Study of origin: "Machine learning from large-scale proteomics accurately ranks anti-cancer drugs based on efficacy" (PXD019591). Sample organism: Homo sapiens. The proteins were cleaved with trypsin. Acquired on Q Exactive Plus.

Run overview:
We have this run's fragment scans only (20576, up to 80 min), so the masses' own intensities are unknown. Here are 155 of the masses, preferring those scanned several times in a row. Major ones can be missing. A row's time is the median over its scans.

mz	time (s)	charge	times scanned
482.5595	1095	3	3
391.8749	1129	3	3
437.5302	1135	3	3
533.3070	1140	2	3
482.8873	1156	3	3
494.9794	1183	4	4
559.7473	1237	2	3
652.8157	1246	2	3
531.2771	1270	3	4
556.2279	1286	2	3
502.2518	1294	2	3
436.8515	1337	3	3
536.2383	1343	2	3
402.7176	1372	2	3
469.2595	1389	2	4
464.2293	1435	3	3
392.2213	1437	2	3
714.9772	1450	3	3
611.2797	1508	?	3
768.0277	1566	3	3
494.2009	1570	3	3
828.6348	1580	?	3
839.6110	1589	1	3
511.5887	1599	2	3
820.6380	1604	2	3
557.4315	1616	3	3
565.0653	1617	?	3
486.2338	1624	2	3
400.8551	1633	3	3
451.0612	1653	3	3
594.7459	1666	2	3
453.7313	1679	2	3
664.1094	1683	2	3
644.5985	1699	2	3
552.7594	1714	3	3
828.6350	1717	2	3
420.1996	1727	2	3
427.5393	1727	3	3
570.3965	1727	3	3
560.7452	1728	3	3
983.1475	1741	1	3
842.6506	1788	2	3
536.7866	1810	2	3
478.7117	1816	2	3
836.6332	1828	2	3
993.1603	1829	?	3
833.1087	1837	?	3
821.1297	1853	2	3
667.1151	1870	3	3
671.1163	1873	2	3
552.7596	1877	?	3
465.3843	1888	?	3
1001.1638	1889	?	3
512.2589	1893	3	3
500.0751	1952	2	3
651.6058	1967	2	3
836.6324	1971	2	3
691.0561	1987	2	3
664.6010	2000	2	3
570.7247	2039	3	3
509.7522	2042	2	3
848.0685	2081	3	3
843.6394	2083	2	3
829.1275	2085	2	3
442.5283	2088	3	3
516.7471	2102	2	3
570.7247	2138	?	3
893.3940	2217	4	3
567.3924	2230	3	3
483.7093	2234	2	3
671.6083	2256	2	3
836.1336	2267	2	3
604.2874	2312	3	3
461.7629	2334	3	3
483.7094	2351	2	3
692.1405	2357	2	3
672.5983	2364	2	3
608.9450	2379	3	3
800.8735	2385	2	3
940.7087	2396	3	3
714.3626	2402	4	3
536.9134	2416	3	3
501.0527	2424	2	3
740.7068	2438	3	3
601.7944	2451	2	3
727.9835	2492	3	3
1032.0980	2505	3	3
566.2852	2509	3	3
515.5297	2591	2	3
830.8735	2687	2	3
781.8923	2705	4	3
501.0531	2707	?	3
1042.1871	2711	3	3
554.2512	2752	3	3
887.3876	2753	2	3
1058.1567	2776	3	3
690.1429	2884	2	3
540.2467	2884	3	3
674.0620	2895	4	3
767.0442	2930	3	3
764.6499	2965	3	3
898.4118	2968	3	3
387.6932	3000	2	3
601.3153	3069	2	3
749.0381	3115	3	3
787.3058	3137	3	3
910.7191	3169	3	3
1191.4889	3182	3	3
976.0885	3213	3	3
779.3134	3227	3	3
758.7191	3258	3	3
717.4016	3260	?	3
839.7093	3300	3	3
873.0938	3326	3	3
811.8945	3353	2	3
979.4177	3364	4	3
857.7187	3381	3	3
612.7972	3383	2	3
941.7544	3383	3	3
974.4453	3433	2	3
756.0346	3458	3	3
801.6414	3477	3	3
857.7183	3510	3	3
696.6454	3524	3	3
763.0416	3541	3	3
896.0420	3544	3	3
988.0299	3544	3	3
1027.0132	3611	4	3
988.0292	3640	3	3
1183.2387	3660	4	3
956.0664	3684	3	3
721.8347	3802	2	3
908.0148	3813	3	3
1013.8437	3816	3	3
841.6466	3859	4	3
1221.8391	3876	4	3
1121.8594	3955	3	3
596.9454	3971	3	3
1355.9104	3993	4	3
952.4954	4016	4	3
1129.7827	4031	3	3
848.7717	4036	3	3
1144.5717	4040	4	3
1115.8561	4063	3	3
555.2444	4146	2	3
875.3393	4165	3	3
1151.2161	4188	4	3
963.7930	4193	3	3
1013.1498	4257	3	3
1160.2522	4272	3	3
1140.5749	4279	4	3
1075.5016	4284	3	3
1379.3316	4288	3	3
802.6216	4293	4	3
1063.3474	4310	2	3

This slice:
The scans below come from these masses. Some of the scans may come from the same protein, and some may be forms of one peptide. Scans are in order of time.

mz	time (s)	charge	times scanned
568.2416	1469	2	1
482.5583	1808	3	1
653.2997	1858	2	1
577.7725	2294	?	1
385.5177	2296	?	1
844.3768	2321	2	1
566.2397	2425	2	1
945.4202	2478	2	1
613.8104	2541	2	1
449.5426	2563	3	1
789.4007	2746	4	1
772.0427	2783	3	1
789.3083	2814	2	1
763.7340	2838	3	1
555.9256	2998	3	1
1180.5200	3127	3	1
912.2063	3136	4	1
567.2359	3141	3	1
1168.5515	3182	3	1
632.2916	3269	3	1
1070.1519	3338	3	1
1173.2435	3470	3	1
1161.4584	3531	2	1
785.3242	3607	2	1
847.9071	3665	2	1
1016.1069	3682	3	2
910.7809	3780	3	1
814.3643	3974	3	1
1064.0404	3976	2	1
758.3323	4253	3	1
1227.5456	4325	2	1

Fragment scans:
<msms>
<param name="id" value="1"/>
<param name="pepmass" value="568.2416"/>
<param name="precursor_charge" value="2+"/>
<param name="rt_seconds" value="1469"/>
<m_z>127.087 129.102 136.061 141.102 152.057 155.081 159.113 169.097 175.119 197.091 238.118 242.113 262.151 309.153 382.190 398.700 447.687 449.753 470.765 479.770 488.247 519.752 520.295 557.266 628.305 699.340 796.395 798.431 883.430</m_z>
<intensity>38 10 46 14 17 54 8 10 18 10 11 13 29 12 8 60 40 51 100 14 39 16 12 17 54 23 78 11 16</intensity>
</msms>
Fragment matches: {"y1": 175.12, "y2": 262.15, "y4": 488.25, "y8++": 447.69, "b2": 155.08, "b3": 242.11, "y5-H3PO4": 557.27, "y6-H3PO4": 628.31, "y7-H3PO4": 699.34, "y8-H3PO4": 796.40, "y8-H3PO4++": 398.70, "y9-H3PO4": 883.43, "a2": 127.09, "internal PA-CO": 141.10, "internal PA": 169.10}
Matches:
* GPSPAAS[Phospho]PESR, very high, 99%

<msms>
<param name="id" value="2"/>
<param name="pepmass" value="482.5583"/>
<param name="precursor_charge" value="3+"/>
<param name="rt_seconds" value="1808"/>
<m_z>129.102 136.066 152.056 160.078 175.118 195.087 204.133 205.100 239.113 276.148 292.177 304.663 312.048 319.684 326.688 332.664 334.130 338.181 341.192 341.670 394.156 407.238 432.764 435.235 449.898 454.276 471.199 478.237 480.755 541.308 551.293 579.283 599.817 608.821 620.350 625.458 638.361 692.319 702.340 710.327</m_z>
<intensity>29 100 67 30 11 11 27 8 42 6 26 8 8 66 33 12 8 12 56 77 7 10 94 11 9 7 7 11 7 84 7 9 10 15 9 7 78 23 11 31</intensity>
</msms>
Fragment matches: {"y2": 204.13, "y3": 341.19, "y4": 454.28, "y5": 541.31, "y6": 638.36, "y6++": 319.68, "b4": 471.20, "y1-H2O": 129.10, "y6-H2O": 620.35, "y12-H3PO4++": 608.82, "b7-H3PO4": 710.33, "a2": 205.10, "precursor-H3PO4+++": 449.90, "internal HTV": 338.18, "internal PSLH": 435.24}
Matches:
* MTHTVS[Phospho]APSLHGK, high, 90%
* MTHT[Phospho]VSAPSLHGK, very low, 5%

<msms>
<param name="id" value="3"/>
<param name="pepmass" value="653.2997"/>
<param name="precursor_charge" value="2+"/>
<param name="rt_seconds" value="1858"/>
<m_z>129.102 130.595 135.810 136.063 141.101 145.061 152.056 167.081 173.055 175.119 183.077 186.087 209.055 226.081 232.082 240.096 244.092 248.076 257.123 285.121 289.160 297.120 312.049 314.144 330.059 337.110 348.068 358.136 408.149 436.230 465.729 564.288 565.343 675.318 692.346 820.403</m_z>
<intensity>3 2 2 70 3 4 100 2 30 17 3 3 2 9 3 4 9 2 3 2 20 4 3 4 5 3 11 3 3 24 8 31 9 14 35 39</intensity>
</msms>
Fragment matches: {"y1": 175.12, "y2": 289.16, "y3": 436.23, "y4": 564.29, "y5": 692.35, "y6": 820.40, "b1": 173.06, "b2": 244.09, "b3": 358.14, "y5-NH3": 675.32, "b2-H2O": 226.08, "a1": 145.06, "internal AN": 186.09, "internal QQ": 257.12, "internal ANQ": 314.14}
Matches:
* [Carbamyl]-EANQQQQFNR, high, 90%

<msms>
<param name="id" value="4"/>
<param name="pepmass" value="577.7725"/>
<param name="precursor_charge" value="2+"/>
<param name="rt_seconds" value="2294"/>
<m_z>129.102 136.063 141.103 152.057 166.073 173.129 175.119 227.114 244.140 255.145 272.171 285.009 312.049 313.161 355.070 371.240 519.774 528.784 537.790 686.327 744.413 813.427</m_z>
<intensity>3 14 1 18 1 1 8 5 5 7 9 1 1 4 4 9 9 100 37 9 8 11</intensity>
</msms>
Fragment matches: {"y1": 175.12, "y2": 272.17, "y3": 371.24, "y6": 744.41, "b2": 244.14, "y2-NH3": 255.15, "y7-H3PO4": 813.43, "b2-NH3": 227.11, "b3-H3PO4": 313.16, "b6-H3PO4": 686.33, "precursor-H3PO4++": 528.78}
Matches:
* SRS[Phospho]MLEVPR, very high, 99%

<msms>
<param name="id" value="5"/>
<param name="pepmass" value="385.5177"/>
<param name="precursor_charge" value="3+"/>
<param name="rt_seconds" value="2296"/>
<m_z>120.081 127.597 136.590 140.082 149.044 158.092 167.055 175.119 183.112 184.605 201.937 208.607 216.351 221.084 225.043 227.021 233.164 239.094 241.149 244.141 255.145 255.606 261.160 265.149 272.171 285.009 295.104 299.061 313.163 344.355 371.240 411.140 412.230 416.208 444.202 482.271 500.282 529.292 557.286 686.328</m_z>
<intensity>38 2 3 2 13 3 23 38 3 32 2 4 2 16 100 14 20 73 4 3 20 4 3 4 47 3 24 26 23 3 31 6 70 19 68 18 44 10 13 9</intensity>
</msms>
The same neutral mass as scan 4, in a different charge state and at about the same time. The peaks in common include that scan's b2, y1, y2 and y3.
Fragment matches: {"y1": 175.12, "y2": 272.17, "y2++": 136.59, "y3": 371.24, "y4": 500.28, "b2": 244.14, "b3": 411.14, "y1-NH3": 158.09, "y2-NH3": 255.15, "y4-H2O": 482.27, "b3-H3PO4": 313.16, "b4-H3PO4": 444.20, "b5-H3PO4": 557.29, "b6-H3PO4": 686.33}
Matches:
* SRS[Phospho]MLEVPR, high, 90%
* S[Phospho]RSMLEVPR, very low, 5%

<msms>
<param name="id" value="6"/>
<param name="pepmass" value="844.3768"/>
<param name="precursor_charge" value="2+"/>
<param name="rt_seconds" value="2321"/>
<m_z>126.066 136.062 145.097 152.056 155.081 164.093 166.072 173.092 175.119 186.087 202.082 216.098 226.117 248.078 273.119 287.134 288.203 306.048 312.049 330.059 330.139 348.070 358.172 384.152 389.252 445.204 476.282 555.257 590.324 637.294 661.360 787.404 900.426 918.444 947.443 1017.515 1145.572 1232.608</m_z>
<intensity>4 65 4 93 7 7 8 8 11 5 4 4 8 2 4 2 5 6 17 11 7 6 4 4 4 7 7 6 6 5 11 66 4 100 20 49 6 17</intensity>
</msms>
Fragment matches: {"y1": 175.12, "y2": 288.20, "y3": 389.25, "y4": 476.28, "y5": 590.32, "y6": 661.36, "b2": 173.09, "b4": 358.17, "b5": 445.20, "y8-H3PO4": 787.40, "y9-H3PO4": 918.44, "y10-H3PO4": 1017.52, "y11-H3PO4": 1145.57, "y12-H3PO4": 1232.61, "b2-H2O": 155.08, "b3-H2O": 226.12, "b6-H2O": 555.26, "a2": 145.10, "internal AN": 186.09, "internal NS": 202.08, "internal SQ": 216.10, "internal ANS": 273.12, "internal TAN": 287.13, "internal NSQ": 330.14}
Matches:
* ATANSQVMGS[Phospho]ANSTLR, very high, 99%

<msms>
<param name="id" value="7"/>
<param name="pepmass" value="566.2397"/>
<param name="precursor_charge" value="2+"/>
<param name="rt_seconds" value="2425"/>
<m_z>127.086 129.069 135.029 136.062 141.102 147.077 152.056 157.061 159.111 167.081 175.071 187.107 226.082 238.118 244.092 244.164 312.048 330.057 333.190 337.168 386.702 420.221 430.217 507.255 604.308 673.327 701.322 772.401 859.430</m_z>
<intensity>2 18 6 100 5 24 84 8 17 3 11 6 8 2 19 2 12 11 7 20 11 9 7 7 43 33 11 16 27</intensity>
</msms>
Fragment matches: {"y2": 333.19, "y3": 420.22, "y4": 507.26, "y5": 604.31, "b2": 175.07, "y6-H3PO4": 673.33, "y6-H3PO4++": 337.17, "y7-H3PO4": 772.40, "y7-H3PO4++": 386.70, "y8-H3PO4": 859.43, "y8-H3PO4++": 430.22, "b2-H2O": 157.06, "b3-H2O": 244.09, "a2": 147.08, "internal SV-CO": 159.11, "internal SV": 187.11}
Matches:
* SSSVS[Phospho]PSSWK, very high, 99%

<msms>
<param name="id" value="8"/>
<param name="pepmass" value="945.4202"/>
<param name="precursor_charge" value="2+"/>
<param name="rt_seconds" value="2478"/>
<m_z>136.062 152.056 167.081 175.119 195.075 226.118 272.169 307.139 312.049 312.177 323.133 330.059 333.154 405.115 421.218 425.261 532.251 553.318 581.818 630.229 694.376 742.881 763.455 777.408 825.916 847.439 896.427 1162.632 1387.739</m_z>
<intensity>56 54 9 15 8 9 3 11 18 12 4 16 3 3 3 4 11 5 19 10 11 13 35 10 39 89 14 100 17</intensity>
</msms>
Fragment matches: {"y1": 175.12, "y2": 312.18, "y3": 425.26, "y4": 553.32, "y6": 763.46, "y10": 1162.63, "y10++": 581.82, "y12": 1387.74, "y12++": 694.38, "y14-H3PO4++": 777.41, "b4-H3PO4": 405.12, "b6-H3PO4": 630.23, "precursor-H3PO4++": 896.43, "internal PQ": 226.12}
Matches:
* AS[Phospho]PS[Phospho]PQPSSQPLQIHR, very high, 99%

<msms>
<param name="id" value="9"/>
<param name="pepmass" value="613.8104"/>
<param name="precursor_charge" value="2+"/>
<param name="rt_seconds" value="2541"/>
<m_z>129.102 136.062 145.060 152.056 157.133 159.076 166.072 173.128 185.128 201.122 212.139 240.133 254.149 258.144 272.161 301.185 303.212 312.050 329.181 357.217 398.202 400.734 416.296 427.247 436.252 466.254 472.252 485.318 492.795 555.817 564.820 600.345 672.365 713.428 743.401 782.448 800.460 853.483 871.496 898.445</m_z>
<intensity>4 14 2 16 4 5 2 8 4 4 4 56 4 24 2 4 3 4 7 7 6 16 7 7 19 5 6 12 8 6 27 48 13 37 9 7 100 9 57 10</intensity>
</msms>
Fragment matches: no ion series assigned
Matches: unassigned

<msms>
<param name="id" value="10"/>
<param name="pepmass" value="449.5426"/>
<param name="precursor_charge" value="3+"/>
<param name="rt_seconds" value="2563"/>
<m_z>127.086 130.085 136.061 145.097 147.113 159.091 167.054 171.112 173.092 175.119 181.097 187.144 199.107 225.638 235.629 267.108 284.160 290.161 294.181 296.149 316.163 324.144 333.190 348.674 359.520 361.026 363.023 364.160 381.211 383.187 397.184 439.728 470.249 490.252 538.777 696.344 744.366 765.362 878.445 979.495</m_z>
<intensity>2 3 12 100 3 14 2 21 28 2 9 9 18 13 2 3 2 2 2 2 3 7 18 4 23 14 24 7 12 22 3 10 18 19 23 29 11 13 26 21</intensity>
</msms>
Fragment matches: {"y1": 147.11, "y2": 333.19, "y3": 470.25, "y3++": 235.63, "y5": 696.34, "y5++": 348.67, "b2": 173.09, "y1-NH3": 130.09, "y2-NH3": 316.16, "y6-H3PO4": 765.36, "y6-H3PO4++": 383.19, "y7-H3PO4": 878.45, "y7-H3PO4++": 439.73, "y8-H3PO4": 979.50, "y8-H3PO4++": 490.25, "y9-H3PO4++": 538.78, "a2": 145.10, "internal PT-CO": 171.11, "internal PT-H2O": 181.10, "internal PT": 199.11, "internal EH": 267.11, "internal HW-CO": 296.15, "internal HW": 324.14, "internal PEH": 364.16, "imm. W": 159.09}
Matches:
* TAPTLS[Phospho]PEHWK, very high, 99%

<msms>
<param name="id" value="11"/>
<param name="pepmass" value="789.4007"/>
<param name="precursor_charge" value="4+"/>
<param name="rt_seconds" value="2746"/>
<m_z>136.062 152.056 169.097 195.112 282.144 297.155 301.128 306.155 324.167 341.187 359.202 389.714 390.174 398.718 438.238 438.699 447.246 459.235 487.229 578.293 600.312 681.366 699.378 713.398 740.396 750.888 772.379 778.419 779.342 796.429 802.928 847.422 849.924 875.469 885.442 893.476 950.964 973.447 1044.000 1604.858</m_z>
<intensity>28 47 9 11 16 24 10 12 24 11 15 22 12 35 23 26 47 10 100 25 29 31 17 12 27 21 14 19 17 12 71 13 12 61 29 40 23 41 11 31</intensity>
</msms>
Fragment matches: {"y3": 359.20, "y7": 779.34, "y7++": 390.17, "y8++": 438.70, "y9": 973.45, "b3": 324.17, "b4": 487.23, "b5": 600.31, "b6": 713.40, "b11++": 578.29, "b15": 1604.86, "b15++": 802.93, "y3-H2O": 341.19, "y7-H3PO4": 681.37, "y8-H3PO4": 778.42, "y8-H3PO4++": 389.71, "y9-H3PO4": 875.47, "y9-H3PO4++": 438.24, "b2-H2O": 169.10, "b3-H2O": 306.16, "a4": 459.24, "internal PP": 195.11, "internal PPS": 282.14, "internal PAQ": 297.16, "internal HY": 301.13}
Matches:
* VSHYIINSSGPRPPVPPSPAQPPPGVS[Phospho]PSR, high, 90%

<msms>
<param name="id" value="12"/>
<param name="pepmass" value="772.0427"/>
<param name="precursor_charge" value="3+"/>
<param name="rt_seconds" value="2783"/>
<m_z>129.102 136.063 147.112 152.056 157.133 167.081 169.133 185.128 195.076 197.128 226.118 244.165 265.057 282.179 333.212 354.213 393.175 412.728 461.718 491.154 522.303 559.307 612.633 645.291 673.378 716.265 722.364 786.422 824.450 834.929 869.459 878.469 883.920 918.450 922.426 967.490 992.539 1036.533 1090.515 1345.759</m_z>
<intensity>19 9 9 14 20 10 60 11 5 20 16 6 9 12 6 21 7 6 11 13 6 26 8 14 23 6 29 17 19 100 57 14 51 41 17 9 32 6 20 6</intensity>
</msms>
Fragment matches: {"y1": 147.11, "y3": 333.21, "y5": 559.31, "y8": 922.43, "y8++": 461.72, "y10": 1090.52, "y13++": 722.36, "b2": 185.13, "b3": 282.18, "y1-H2O": 129.10, "y8-H3PO4": 824.45, "y8-H3PO4++": 412.73, "y10-H3PO4": 992.54, "y13-H3PO4++": 673.38, "y15-H3PO4++": 786.42, "y17-H3PO4++": 918.45, "a2": 157.13, "internal PV-CO": 169.13, "internal PV": 197.13, "internal PQ": 226.12, "internal PS[Phospho]": 265.06, "internal PQK": 354.21, "internal PS[Phospho]PE": 491.15, "internal PQKPA": 522.30, "internal PS[Phospho]PEPQ": 716.27}
Matches:
* LAPVPS[Phospho]PEPQKPAPVS[Phospho]PESVK, very high, 99%

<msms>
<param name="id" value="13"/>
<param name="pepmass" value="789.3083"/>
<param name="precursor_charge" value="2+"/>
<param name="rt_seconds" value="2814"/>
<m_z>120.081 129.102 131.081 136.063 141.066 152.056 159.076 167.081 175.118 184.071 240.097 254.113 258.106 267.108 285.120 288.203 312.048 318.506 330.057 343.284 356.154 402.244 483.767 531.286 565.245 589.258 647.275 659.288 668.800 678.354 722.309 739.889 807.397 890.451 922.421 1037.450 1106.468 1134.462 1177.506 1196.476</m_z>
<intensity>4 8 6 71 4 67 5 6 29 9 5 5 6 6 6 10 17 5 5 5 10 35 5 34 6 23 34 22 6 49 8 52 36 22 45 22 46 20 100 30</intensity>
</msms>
Fragment matches: {"y1": 175.12, "y2": 288.20, "y3": 402.24, "y4": 531.29, "y5": 678.35, "y6": 807.40, "y7": 922.42, "y8": 1037.45, "y9-H3PO4": 1106.47, "y10-H3PO4": 1177.51, "y10-H3PO4++": 589.26, "b3-H2O": 184.07, "b4-H2O": 285.12, "b5-H2O": 356.15, "internal GT-CO": 131.08, "internal GT-H2O": 141.07, "internal GT": 159.08, "imm. F": 120.08}
Matches:
* GSGTAS[Phospho]DDEFENLR, very high, 99%

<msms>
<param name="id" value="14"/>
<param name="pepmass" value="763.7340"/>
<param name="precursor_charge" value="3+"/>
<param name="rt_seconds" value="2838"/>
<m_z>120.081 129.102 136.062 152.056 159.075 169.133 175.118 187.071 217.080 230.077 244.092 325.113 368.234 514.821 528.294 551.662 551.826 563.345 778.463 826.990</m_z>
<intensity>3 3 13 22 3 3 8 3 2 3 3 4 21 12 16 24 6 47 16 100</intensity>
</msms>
Fragment matches: {"y1": 175.12, "y6++": 368.23, "y9++": 514.82, "y10++": 563.35, "y14++": 778.46, "y15++": 826.99, "b2": 187.07, "a2": 159.08, "internal PPPHV": 528.29}
Matches:
* DASS[Phospho]PVPPPHVPPPVPPLRPR, moderate, 65%
* DAS[Phospho]SPVPPPHVPPPVPPLRPR, very low, 20%

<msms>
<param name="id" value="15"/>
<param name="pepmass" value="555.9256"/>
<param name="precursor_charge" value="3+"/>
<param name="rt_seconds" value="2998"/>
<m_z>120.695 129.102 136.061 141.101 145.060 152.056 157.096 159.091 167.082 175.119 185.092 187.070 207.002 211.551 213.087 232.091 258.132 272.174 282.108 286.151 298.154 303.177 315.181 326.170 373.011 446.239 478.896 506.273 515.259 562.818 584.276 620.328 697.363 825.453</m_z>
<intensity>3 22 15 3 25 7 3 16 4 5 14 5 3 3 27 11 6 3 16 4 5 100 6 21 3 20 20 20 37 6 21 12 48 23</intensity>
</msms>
Fragment matches: {"y1": 175.12, "y2": 303.18, "y4": 515.26, "y4++": 258.13, "y11+++": 478.90, "b2": 145.06, "b3": 232.09, "y2-NH3": 286.15, "y5-H3PO4": 584.28, "y6-H3PO4": 697.36, "y7-H3PO4": 825.45, "y8-H3PO4++": 506.27, "y9-H3PO4++": 562.82, "y10-H3PO4++": 620.33, "internal SP-CO": 157.10, "internal SP-H2O": 167.08, "internal SP": 185.09, "internal PD": 213.09, "internal WK": 315.18, "internal PDL": 326.17, "imm. W": 159.09}
Matches:
* SGSPDLWKLS[Phospho]PDQR, very high, 99%

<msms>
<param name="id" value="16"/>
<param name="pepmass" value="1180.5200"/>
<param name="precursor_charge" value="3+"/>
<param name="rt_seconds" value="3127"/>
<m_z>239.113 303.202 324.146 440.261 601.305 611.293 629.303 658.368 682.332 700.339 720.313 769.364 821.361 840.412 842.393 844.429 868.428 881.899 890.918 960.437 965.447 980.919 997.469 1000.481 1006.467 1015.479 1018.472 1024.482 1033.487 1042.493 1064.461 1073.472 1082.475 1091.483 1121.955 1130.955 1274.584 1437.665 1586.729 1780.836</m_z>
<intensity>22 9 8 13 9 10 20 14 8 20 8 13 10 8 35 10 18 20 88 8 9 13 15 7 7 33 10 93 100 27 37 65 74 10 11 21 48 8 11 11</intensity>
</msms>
Fragment matches: {"y6": 720.31, "y7": 821.36, "y11": 1274.58, "y14": 1586.73, "y15++": 842.39, "y16": 1780.84, "y16++": 890.92, "b9-H3PO4": 840.41}
Matches:
* APVS[Phospho]STESVIQSNT[Phospho]PTPPPSQPLNETAEEESR, very low, 15%
* APVSS[Phospho]TESVIQSNT[Phospho]PTPPPSQPLNETAEEESR, very low, 15%
* APVSSTES[Phospho]VIQSNT[Phospho]PTPPPSQPLNETAEEESR, very low, 10%
* APVSST[Phospho]ESVIQSNT[Phospho]PTPPPSQPLNETAEEESR, very low, 5%
* anything else, low, 55%

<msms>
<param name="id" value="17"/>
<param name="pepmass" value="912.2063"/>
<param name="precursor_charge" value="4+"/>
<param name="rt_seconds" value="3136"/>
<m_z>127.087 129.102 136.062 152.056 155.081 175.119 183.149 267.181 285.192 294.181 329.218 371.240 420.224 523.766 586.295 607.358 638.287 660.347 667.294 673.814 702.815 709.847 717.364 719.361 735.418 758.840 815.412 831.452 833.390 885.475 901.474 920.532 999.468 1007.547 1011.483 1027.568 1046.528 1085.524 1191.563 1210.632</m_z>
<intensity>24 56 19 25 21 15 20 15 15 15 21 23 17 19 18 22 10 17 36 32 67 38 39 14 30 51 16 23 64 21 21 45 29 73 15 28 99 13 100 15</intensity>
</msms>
Fragment matches: {"y1": 175.12, "y3": 371.24, "y7": 833.39, "y13++": 758.84, "b3": 329.22, "b8": 920.53, "b11++": 607.36, "y7-H3PO4": 735.42, "y9-H3PO4": 999.47, "y13-H3PO4++": 709.85, "internal PPV": 294.18, "internal PPPQ": 420.22}
Matches:
* KTVPLFPHPPVPSLSTSESKPPPQPS[Phospho]PPTS[Phospho]PVR, moderate, 80%
* KTVPLFPHPPVPSLSTSESKPPPQPS[Phospho]PPT[Phospho]SPVR, very low, 10%

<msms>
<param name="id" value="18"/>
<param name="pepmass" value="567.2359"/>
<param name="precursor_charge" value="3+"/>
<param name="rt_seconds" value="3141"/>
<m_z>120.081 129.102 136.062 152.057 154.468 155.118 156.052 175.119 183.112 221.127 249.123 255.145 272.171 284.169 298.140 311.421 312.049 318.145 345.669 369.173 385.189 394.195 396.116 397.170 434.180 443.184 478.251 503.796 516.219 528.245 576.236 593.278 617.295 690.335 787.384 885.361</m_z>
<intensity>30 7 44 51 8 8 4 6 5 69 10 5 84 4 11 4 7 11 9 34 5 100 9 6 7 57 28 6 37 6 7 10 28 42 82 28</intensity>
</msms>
Fragment matches: {"y1": 175.12, "y2": 272.17, "y4": 576.24, "y7": 885.36, "y7++": 443.18, "y9++": 528.25, "b2": 249.12, "y2-NH3": 255.15, "y4-H3PO4": 478.25, "y5-H3PO4": 593.28, "y6-H3PO4": 690.34, "y6-H3PO4++": 345.67, "y7-H3PO4": 787.38, "y7-H3PO4++": 394.20, "y7-H2O++": 434.18, "b3-H3PO4": 318.15, "b6-H3PO4": 617.30, "a2": 221.13, "internal S[Phospho]LD": 396.12, "imm. F": 120.08}
Matches:
* TFS[Phospho]LDAVPPDHS[Phospho]PR selected as M+1, high, 90%
* T[Phospho]FSLDAVPPDHS[Phospho]PR selected as M+1, very low, 10%

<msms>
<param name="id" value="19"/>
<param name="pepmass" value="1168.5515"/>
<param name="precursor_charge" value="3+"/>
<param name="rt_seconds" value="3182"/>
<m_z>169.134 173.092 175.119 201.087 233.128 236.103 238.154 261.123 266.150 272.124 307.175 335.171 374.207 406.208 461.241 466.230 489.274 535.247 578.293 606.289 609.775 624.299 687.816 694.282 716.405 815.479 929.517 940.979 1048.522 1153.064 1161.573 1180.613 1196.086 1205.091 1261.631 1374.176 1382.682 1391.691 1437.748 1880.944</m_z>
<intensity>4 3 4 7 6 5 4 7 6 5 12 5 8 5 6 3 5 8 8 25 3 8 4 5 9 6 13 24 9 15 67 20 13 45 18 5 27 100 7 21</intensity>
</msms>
Fragment matches: {"y1": 175.12, "y4": 489.27, "y6": 716.41, "y7": 815.48, "y8": 929.52, "y10": 1180.61, "y13": 1437.75, "y18": 1880.94, "y18++": 940.98, "y20++": 1048.52, "y22++": 1161.57, "y23++": 1205.09, "y24++": 1261.63, "y26++": 1391.69, "b2": 201.09, "b3": 272.12, "y22-NH3++": 1153.06, "y23-H2O++": 1196.09, "y26-H2O++": 1382.68, "b7-H3PO4": 624.30, "a2": 173.09, "internal PY-CO": 233.13, "internal PY": 261.12, "internal PYL": 374.21, "internal PYLS": 461.24}
Matches:
* AEASS[Phospho]PVPYLSPETNPASSTSAVNHNVNLTNVR, moderate, 75%
* AEAS[Phospho]SPVPYLSPETNPASSTSAVNHNVNLTNVR, very low, 15%

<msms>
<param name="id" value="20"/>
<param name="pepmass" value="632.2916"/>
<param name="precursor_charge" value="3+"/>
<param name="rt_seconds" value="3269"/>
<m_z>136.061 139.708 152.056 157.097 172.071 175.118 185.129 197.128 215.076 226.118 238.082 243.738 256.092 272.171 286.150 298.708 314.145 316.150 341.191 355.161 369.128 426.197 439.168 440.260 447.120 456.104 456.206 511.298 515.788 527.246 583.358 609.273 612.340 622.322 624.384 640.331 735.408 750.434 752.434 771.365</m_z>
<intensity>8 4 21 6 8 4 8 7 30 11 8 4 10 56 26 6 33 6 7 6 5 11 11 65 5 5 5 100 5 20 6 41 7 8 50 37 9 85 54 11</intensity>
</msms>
Fragment matches: {"y1": 175.12, "y2": 272.17, "y3": 439.17, "y5": 609.27, "y7++": 426.20, "b4": 456.21, "b5": 527.25, "b6": 640.33, "b7": 771.37, "y3-H3PO4": 341.19, "y4-H3PO4": 440.26, "y5-H3PO4": 511.30, "y6-H3PO4": 624.38, "b6-H2O": 622.32, "internal AI": 185.13, "internal PQ": 226.12, "internal PQE": 355.16}
Matches:
* TPQEAIMDGTEIAVS[Phospho]PR, very high, 99%

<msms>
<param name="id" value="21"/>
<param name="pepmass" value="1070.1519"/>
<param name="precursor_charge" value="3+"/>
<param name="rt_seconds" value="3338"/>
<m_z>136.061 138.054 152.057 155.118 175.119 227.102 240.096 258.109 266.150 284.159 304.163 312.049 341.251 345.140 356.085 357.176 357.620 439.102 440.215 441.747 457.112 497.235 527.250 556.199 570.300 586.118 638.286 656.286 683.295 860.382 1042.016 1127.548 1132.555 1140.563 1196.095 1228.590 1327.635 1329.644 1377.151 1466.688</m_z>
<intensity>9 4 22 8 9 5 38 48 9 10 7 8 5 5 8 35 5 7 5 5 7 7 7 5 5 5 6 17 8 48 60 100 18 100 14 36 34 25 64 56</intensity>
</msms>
Fragment matches: {"y1": 175.12, "y2": 304.16, "y7": 860.38, "y10": 1127.55, "y11": 1228.59, "y12": 1329.64, "y13": 1466.69, "y19++": 1042.02, "b3": 356.09, "b5": 556.20, "y21-NH3++": 1132.56, "b3-H3PO4": 258.11, "b4-H3PO4": 357.18, "internal EP": 227.10, "internal PSV-H2O": 266.15, "internal PSV": 284.16, "internal TGGE": 345.14}
Matches:
* S[Phospho]STVTGGEEPTPSVAYVHTTPGLPSGWEER, very low, 25%
* SS[Phospho]TVTGGEEPTPSVAYVHTTPGLPSGWEER, very low, 25%
* SST[Phospho]VTGGEEPTPSVAYVHTTPGLPSGWEER, very low, 20%
* SSTVTGGEEPT[Phospho]PSVAYVHTTPGLPSGWEER, very low, 15%
* anything else, very low, 15%

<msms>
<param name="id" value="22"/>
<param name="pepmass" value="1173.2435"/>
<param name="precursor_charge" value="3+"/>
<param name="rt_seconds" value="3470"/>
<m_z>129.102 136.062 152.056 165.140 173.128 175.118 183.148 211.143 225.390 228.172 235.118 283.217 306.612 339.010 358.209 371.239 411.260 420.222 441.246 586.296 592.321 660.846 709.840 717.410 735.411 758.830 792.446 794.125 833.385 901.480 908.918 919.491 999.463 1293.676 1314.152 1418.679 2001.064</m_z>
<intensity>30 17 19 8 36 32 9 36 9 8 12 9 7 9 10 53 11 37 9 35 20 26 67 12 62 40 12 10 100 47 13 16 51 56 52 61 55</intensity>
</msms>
Fragment matches: {"y1": 175.12, "y3": 371.24, "y7": 833.39, "y13++": 758.83, "b4": 411.26, "b7": 792.45, "b14++": 735.41, "y9-H3PO4": 999.46, "y13-H3PO4": 1418.68, "y13-H3PO4++": 709.84, "a2": 173.13, "internal PL-CO": 183.15, "internal PL": 211.14, "internal PH": 235.12, "internal PLF": 358.21, "internal PPPQ": 420.22, "internal PLFPH": 592.32}
Matches:
* TVPLFPHPPVPSLSTSESKPPPQPS[Phospho]PPTS[Phospho]PVR, moderate, 80%
* TVPLFPHPPVPSLSTSESKPPPQPS[Phospho]PPT[Phospho]SPVR, very low, 5%

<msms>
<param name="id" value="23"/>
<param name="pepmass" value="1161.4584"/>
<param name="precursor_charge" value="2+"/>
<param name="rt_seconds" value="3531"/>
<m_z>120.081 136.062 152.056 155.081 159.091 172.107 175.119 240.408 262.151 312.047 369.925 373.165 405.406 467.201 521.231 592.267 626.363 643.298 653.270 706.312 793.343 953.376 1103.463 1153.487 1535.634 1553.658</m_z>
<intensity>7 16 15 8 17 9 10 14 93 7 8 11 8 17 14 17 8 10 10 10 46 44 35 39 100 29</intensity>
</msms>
Fragment matches: {"y1": 175.12, "y2": 262.15, "y5": 521.23, "y6": 592.27, "y7": 706.31, "y8": 793.34, "y9": 953.38, "y11": 1153.49, "b2": 155.08, "y15-H3PO4": 1553.66, "b5-H2O": 467.20, "internal WW": 373.17, "imm. W": 159.09}
Matches:
* GPGSWWTS[Phospho]TESLC[Carbamidomethyl]SNASGDSR, low, 55%
* GPGSWWT[Phospho]STESLC[Carbamidomethyl]SNASGDSR, very low, 25%
* GPGSWWTST[Phospho]ESLC[Carbamidomethyl]SNASGDSR, very low, 15%

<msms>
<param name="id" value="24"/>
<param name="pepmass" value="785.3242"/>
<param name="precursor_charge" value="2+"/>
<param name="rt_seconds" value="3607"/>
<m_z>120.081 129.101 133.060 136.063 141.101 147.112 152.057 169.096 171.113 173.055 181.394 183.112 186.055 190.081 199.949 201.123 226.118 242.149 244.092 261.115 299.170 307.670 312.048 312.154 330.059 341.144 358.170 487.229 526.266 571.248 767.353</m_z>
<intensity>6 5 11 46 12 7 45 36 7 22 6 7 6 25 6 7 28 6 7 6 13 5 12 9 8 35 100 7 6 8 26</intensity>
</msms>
Fragment matches: {"y1": 133.06, "y2": 190.08, "y3": 261.12, "y4": 358.17, "b3": 242.15, "b5": 487.23, "y2-NH3": 173.06, "y3-NH3": 244.09, "y4-NH3": 341.14, "internal PA-CO": 141.10, "internal PA": 169.10, "internal PAG": 226.12, "internal AIN": 299.17, "imm. F": 120.08}
Matches:
* GAINMGDAFS[Phospho]PAPAGN, high, 90%

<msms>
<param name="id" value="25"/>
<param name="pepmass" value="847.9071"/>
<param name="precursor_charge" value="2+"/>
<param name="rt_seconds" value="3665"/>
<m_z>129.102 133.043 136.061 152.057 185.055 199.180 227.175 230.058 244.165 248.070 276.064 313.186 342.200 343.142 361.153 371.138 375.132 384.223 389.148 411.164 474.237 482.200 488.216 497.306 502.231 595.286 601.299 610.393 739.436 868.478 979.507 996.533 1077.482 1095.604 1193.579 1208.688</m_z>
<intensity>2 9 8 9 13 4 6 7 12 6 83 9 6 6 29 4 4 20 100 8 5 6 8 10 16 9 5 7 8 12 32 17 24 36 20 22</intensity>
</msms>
Fragment matches: {"y2": 244.17, "y3": 411.16, "y4": 482.20, "y5": 595.29, "y10": 1193.58, "b2": 276.06, "b3": 389.15, "b4": 502.23, "b5": 601.30, "y1-H2O": 129.10, "y3-H3PO4": 313.19, "y4-H3PO4": 384.22, "y5-H3PO4": 497.31, "y6-H3PO4": 610.39, "y7-H3PO4": 739.44, "y8-H3PO4": 868.48, "y9-H3PO4": 996.53, "y9-NH3": 1077.48, "y10-H3PO4": 1095.60, "y11-H3PO4": 1208.69, "b3-H2O": 371.14, "a1": 133.04, "a2": 248.07, "a3": 361.15, "a4": 474.24, "internal IL-CO": 199.18, "internal IL": 227.18, "internal DIL": 342.20}
Matches:
* C[Carbamidomethyl]DILVQEELLAS[Phospho]PK, very high, 99%

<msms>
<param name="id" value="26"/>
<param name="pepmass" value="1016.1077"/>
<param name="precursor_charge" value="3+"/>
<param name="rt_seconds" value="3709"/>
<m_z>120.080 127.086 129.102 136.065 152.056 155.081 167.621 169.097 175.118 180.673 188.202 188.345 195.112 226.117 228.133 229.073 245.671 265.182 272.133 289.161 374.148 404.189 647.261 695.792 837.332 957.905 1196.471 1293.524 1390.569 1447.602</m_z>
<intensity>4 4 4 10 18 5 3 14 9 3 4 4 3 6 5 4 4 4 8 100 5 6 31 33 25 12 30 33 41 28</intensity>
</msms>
Fragment matches: {"y1": 175.12, "y2": 289.16, "y3": 404.19, "y7": 837.33, "y10": 1196.47, "y11": 1293.52, "y11++": 647.26, "y12": 1390.57, "y12++": 695.79, "y13": 1447.60, "y18++": 957.91, "y2-NH3": 272.13, "internal GP-CO": 127.09, "internal GP": 155.08, "internal PA": 169.10, "internal PP": 195.11, "internal PAG": 226.12, "internal IN": 228.13, "imm. F": 120.08}
Matches:
* GAINMGDAFSPAPAGNQGPPPMMGMNMN[Deamidated]NR, high, 85%
* anything else, very low, 15%

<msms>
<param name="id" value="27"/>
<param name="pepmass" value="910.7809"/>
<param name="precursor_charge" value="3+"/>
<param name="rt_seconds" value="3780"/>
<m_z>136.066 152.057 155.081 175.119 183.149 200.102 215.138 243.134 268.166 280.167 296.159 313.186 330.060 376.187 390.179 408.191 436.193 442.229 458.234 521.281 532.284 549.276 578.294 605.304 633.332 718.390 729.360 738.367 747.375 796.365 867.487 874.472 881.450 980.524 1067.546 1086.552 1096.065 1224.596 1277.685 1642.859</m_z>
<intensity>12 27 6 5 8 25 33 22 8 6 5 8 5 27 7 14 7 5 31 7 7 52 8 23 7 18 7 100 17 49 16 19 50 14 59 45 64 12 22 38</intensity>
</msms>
Fragment matches: {"y1": 175.12, "y4": 458.23, "y5": 605.30, "y6": 718.39, "y7": 881.45, "y8": 980.52, "y9": 1067.55, "y11": 1277.69, "b2": 243.13, "b4": 442.23, "y15-H3PO4": 1642.86, "y21-H3PO4++": 1096.07, "b3-H2O": 296.16, "a2": 215.14, "internal PG": 155.08, "internal AQ": 200.10, "internal LAQ": 313.19, "internal PSGGH": 436.19, "internal PSGGHL": 549.28}
Matches:
* ELAQPSGGHLPQAS[Phospho]PISVYLFPGER, high, 85%
* anything else, very low, 15%

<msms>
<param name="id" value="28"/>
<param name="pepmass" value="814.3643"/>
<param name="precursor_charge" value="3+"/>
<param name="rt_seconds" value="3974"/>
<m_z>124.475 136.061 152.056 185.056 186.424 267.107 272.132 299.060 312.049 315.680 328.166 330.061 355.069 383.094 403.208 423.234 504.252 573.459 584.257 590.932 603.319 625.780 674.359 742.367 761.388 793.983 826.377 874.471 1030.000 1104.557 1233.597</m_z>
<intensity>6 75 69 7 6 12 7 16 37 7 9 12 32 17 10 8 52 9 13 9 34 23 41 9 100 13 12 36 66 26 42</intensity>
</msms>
Fragment matches: {"y3": 403.21, "y4": 504.25, "y5": 603.32, "y6": 674.36, "y7": 761.39, "y8": 874.47, "y10": 1104.56, "y11": 1233.60, "y13++": 742.37, "y18++": 1030.00, "b3": 383.09, "y2-NH3": 272.13, "b2-NH3": 185.06, "internal EH": 267.11}
Matches:
* NST[Phospho]PFMAEHLEETLSAVTNNR, moderate, 70%
* NS[Phospho]TPFMAEHLEETLSAVTNNR, very low, 30%

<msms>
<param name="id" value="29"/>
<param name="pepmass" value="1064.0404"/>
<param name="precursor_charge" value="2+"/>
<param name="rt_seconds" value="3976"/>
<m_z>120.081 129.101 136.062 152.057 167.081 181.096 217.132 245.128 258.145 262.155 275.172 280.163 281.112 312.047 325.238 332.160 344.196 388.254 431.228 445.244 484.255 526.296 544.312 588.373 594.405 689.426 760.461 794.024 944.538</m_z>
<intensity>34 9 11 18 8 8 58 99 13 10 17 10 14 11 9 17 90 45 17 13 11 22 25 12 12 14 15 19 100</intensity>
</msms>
Fragment matches: {"y2": 275.17, "y3": 388.25, "y5": 588.37, "y6": 689.43, "y7": 760.46, "y9": 944.54, "b4": 445.24, "b5": 544.31, "y1-H2O": 129.10, "y2-NH3": 258.15, "b3-H2O": 280.16, "b5-H2O": 526.30, "internal PF-CO": 217.13, "internal PF": 245.13, "internal SPF": 332.16, "internal PFV": 344.20, "internal SPFV": 431.23, "imm. F": 120.08}
Matches:
* LSPFVLSAGSGS[Phospho]PSATSILQK, low, 60%
* LSPFVLSAGS[Phospho]GSPSATSILQK, very low, 15%
* LSPFVLS[Phospho]AGSGSPSATSILQK, very low, 15%

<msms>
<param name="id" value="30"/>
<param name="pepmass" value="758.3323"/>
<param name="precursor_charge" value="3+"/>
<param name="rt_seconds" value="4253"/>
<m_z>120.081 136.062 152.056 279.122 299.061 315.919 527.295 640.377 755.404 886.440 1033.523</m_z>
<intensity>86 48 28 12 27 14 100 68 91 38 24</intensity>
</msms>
Fragment matches: {"y5": 527.30, "y6": 640.38, "y7": 755.40, "y8": 886.44, "y9": 1033.52, "imm. F": 120.08}
Matches:
* S[Phospho]PYSPAEEDALFMDLPTGPR, low, 45%
* SPYS[Phospho]PAEEDALFMDLPTGPR, very low, 30%
* SPY[Phospho]SPAEEDALFMDLPTGPR, very low, 10%

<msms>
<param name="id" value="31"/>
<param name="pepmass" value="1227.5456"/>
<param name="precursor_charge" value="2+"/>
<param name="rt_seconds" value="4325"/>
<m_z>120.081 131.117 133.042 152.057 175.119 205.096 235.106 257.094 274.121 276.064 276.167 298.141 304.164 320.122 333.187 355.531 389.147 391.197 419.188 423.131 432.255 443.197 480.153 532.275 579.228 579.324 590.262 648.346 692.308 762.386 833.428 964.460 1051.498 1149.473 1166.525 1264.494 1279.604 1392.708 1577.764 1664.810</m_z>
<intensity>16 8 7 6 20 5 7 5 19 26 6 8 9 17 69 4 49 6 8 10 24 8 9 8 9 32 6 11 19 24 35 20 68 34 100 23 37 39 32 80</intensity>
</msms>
Fragment matches: {"y1": 175.12, "y2": 276.17, "y3": 333.19, "y4": 432.26, "y5": 579.32, "y10": 1149.47, "y11": 1264.49, "b2": 274.12, "b3": 389.15, "b6": 692.31, "y6-H3PO4": 648.35, "y7-H3PO4": 762.39, "y8-H3PO4": 833.43, "y9-H3PO4": 964.46, "y10-H3PO4": 1051.50, "y11-H3PO4": 1166.53, "y12-H3PO4": 1279.60, "y13-H3PO4": 1392.71, "y15-H3PO4": 1577.76, "y16-H3PO4": 1664.81, "internal FG": 205.10, "internal C[Carbamidomethyl]D": 276.06, "internal FGV": 304.16, "internal DFG": 320.12, "internal FGVS": 391.20, "internal DFGV": 419.19, "internal C[Carbamidomethyl]DF": 423.13, "internal C[Carbamidomethyl]DFG": 480.15, "imm. F": 120.08, "imm. C(cam)": 133.04}
Matches:
* LC[Carbamidomethyl]DFGVSGQLIDSMANS[Phospho]FVGTR, very high, 99%

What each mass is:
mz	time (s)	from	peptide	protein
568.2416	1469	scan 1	GPSPAAS[Phospho]PESR	CHAMP1
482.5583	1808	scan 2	MTHTVS[Phospho]APSLHGK (site uncertain)	PLEKHA7
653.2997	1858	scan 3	[Carbamyl]-EANQQQQFNR	SPTAN1
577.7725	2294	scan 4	SRS[Phospho]MLEVPR	PLEKHA7
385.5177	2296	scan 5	SRS[Phospho]MLEVPR (site uncertain)	PLEKHA7
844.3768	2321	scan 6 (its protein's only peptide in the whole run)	ATANSQVMGS[Phospho]ANSTLR	GPRC5C (rests on one peptide)
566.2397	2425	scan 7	SSSVS[Phospho]PSSWK	CHAMP1
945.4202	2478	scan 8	AS[Phospho]PS[Phospho]PQPSSQPLQIHR	EML4
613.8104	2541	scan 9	unknown	-
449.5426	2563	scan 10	TAPTLS[Phospho]PEHWK	CHAMP1
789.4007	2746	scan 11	VSHYIINSSGPRPPVPPSPAQPPPGVS[Phospho]PSR	CRK (or a close relative)
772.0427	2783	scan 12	LAPVPS[Phospho]PEPQKPAPVS[Phospho]PESVK	CHAMP1
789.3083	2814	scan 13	GSGTAS[Phospho]DDEFENLR	HUWE1
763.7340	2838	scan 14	DASS[Phospho]PVPPPHVPPPVPPLRPR (site uncertain)	SORBS2 (or a close relative)
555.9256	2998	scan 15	SGSPDLWKLS[Phospho]PDQR	CHAMP1
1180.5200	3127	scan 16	APVS[Phospho]STESVIQSNT[Phospho]PTPPPSQPLNETAEEESR (only a guess)	EML4, if the peptide is right
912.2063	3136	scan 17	KTVPLFPHPPVPSLSTSESKPPPQPS[Phospho]PPTS[Phospho]PVR (site uncertain)	PLEKHA7
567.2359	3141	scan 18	TFS[Phospho]LDAVPPDHS[Phospho]PR selected as M+1 (site uncertain)	RTKN
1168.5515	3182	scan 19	AEASS[Phospho]PVPYLSPETNPASSTSAVNHNVNLTNVR (site uncertain)	TJP1
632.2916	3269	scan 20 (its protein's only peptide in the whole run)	TPQEAIMDGTEIAVS[Phospho]PR	RING1 (rests on one peptide)
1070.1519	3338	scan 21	S[Phospho]STVTGGEEPTPSVAYVHTTPGLPSGWEER (site uncertain)	NEDD4L
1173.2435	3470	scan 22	TVPLFPHPPVPSLSTSESKPPPQPS[Phospho]PPTS[Phospho]PVR (site uncertain)	PLEKHA7
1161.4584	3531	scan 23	GPGSWWTS[Phospho]TESLC[Carbamidomethyl]SNASGDSR (site uncertain)	KANK2
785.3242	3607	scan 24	GAINMGDAFS[Phospho]PAPAGN	PSPC1
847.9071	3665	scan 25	C[Carbamidomethyl]DILVQEELLAS[Phospho]PK	CHAMP1
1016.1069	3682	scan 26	GAINMGDAFSPAPAGNQGPPPMMGMNMN[Deamidated]NR	PSPC1
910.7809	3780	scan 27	ELAQPSGGHLPQAS[Phospho]PISVYLFPGER	ATG2A (or a close relative)
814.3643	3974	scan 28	NST[Phospho]PFMAEHLEETLSAVTNNR (site uncertain)	EIF4ENIF1
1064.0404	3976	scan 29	LSPFVLSAGSGS[Phospho]PSATSILQK (site uncertain)	SYNRG
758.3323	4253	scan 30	S[Phospho]PYSPAEEDALFMDLPTGPR (site uncertain)	PLEKHA7
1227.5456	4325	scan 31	LC[Carbamidomethyl]DFGVSGQLIDSMANS[Phospho]FVGTR	MAP2K2 (or a close relative)

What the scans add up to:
- Scans 1, 7, 10, 12, 15 and 25: 6 peptides of Chromosome alignment-maintaining phosphoprotein 1 (CHAMP1, Q96JM3). These scans cover residues 199-219, 258-268, 372-381, 400-410, 443-456 and 592-605 of its 812 residues.
- Scans 2, 4, 5, 17, 22 and 30: 5 peptides of Pleckstrin homology domain-containing family A member 7 (PLEKHA7, Q6IQ23). These scans cover residues 363-382, 554-562, 638-650 and 842-874 of its 1121 residues.
- Scans 24 and 26: 2 peptides of Paraspeckle component 1 (PSPC1, Q8WXF1). These scans cover residues 400-429 of its 523 residues.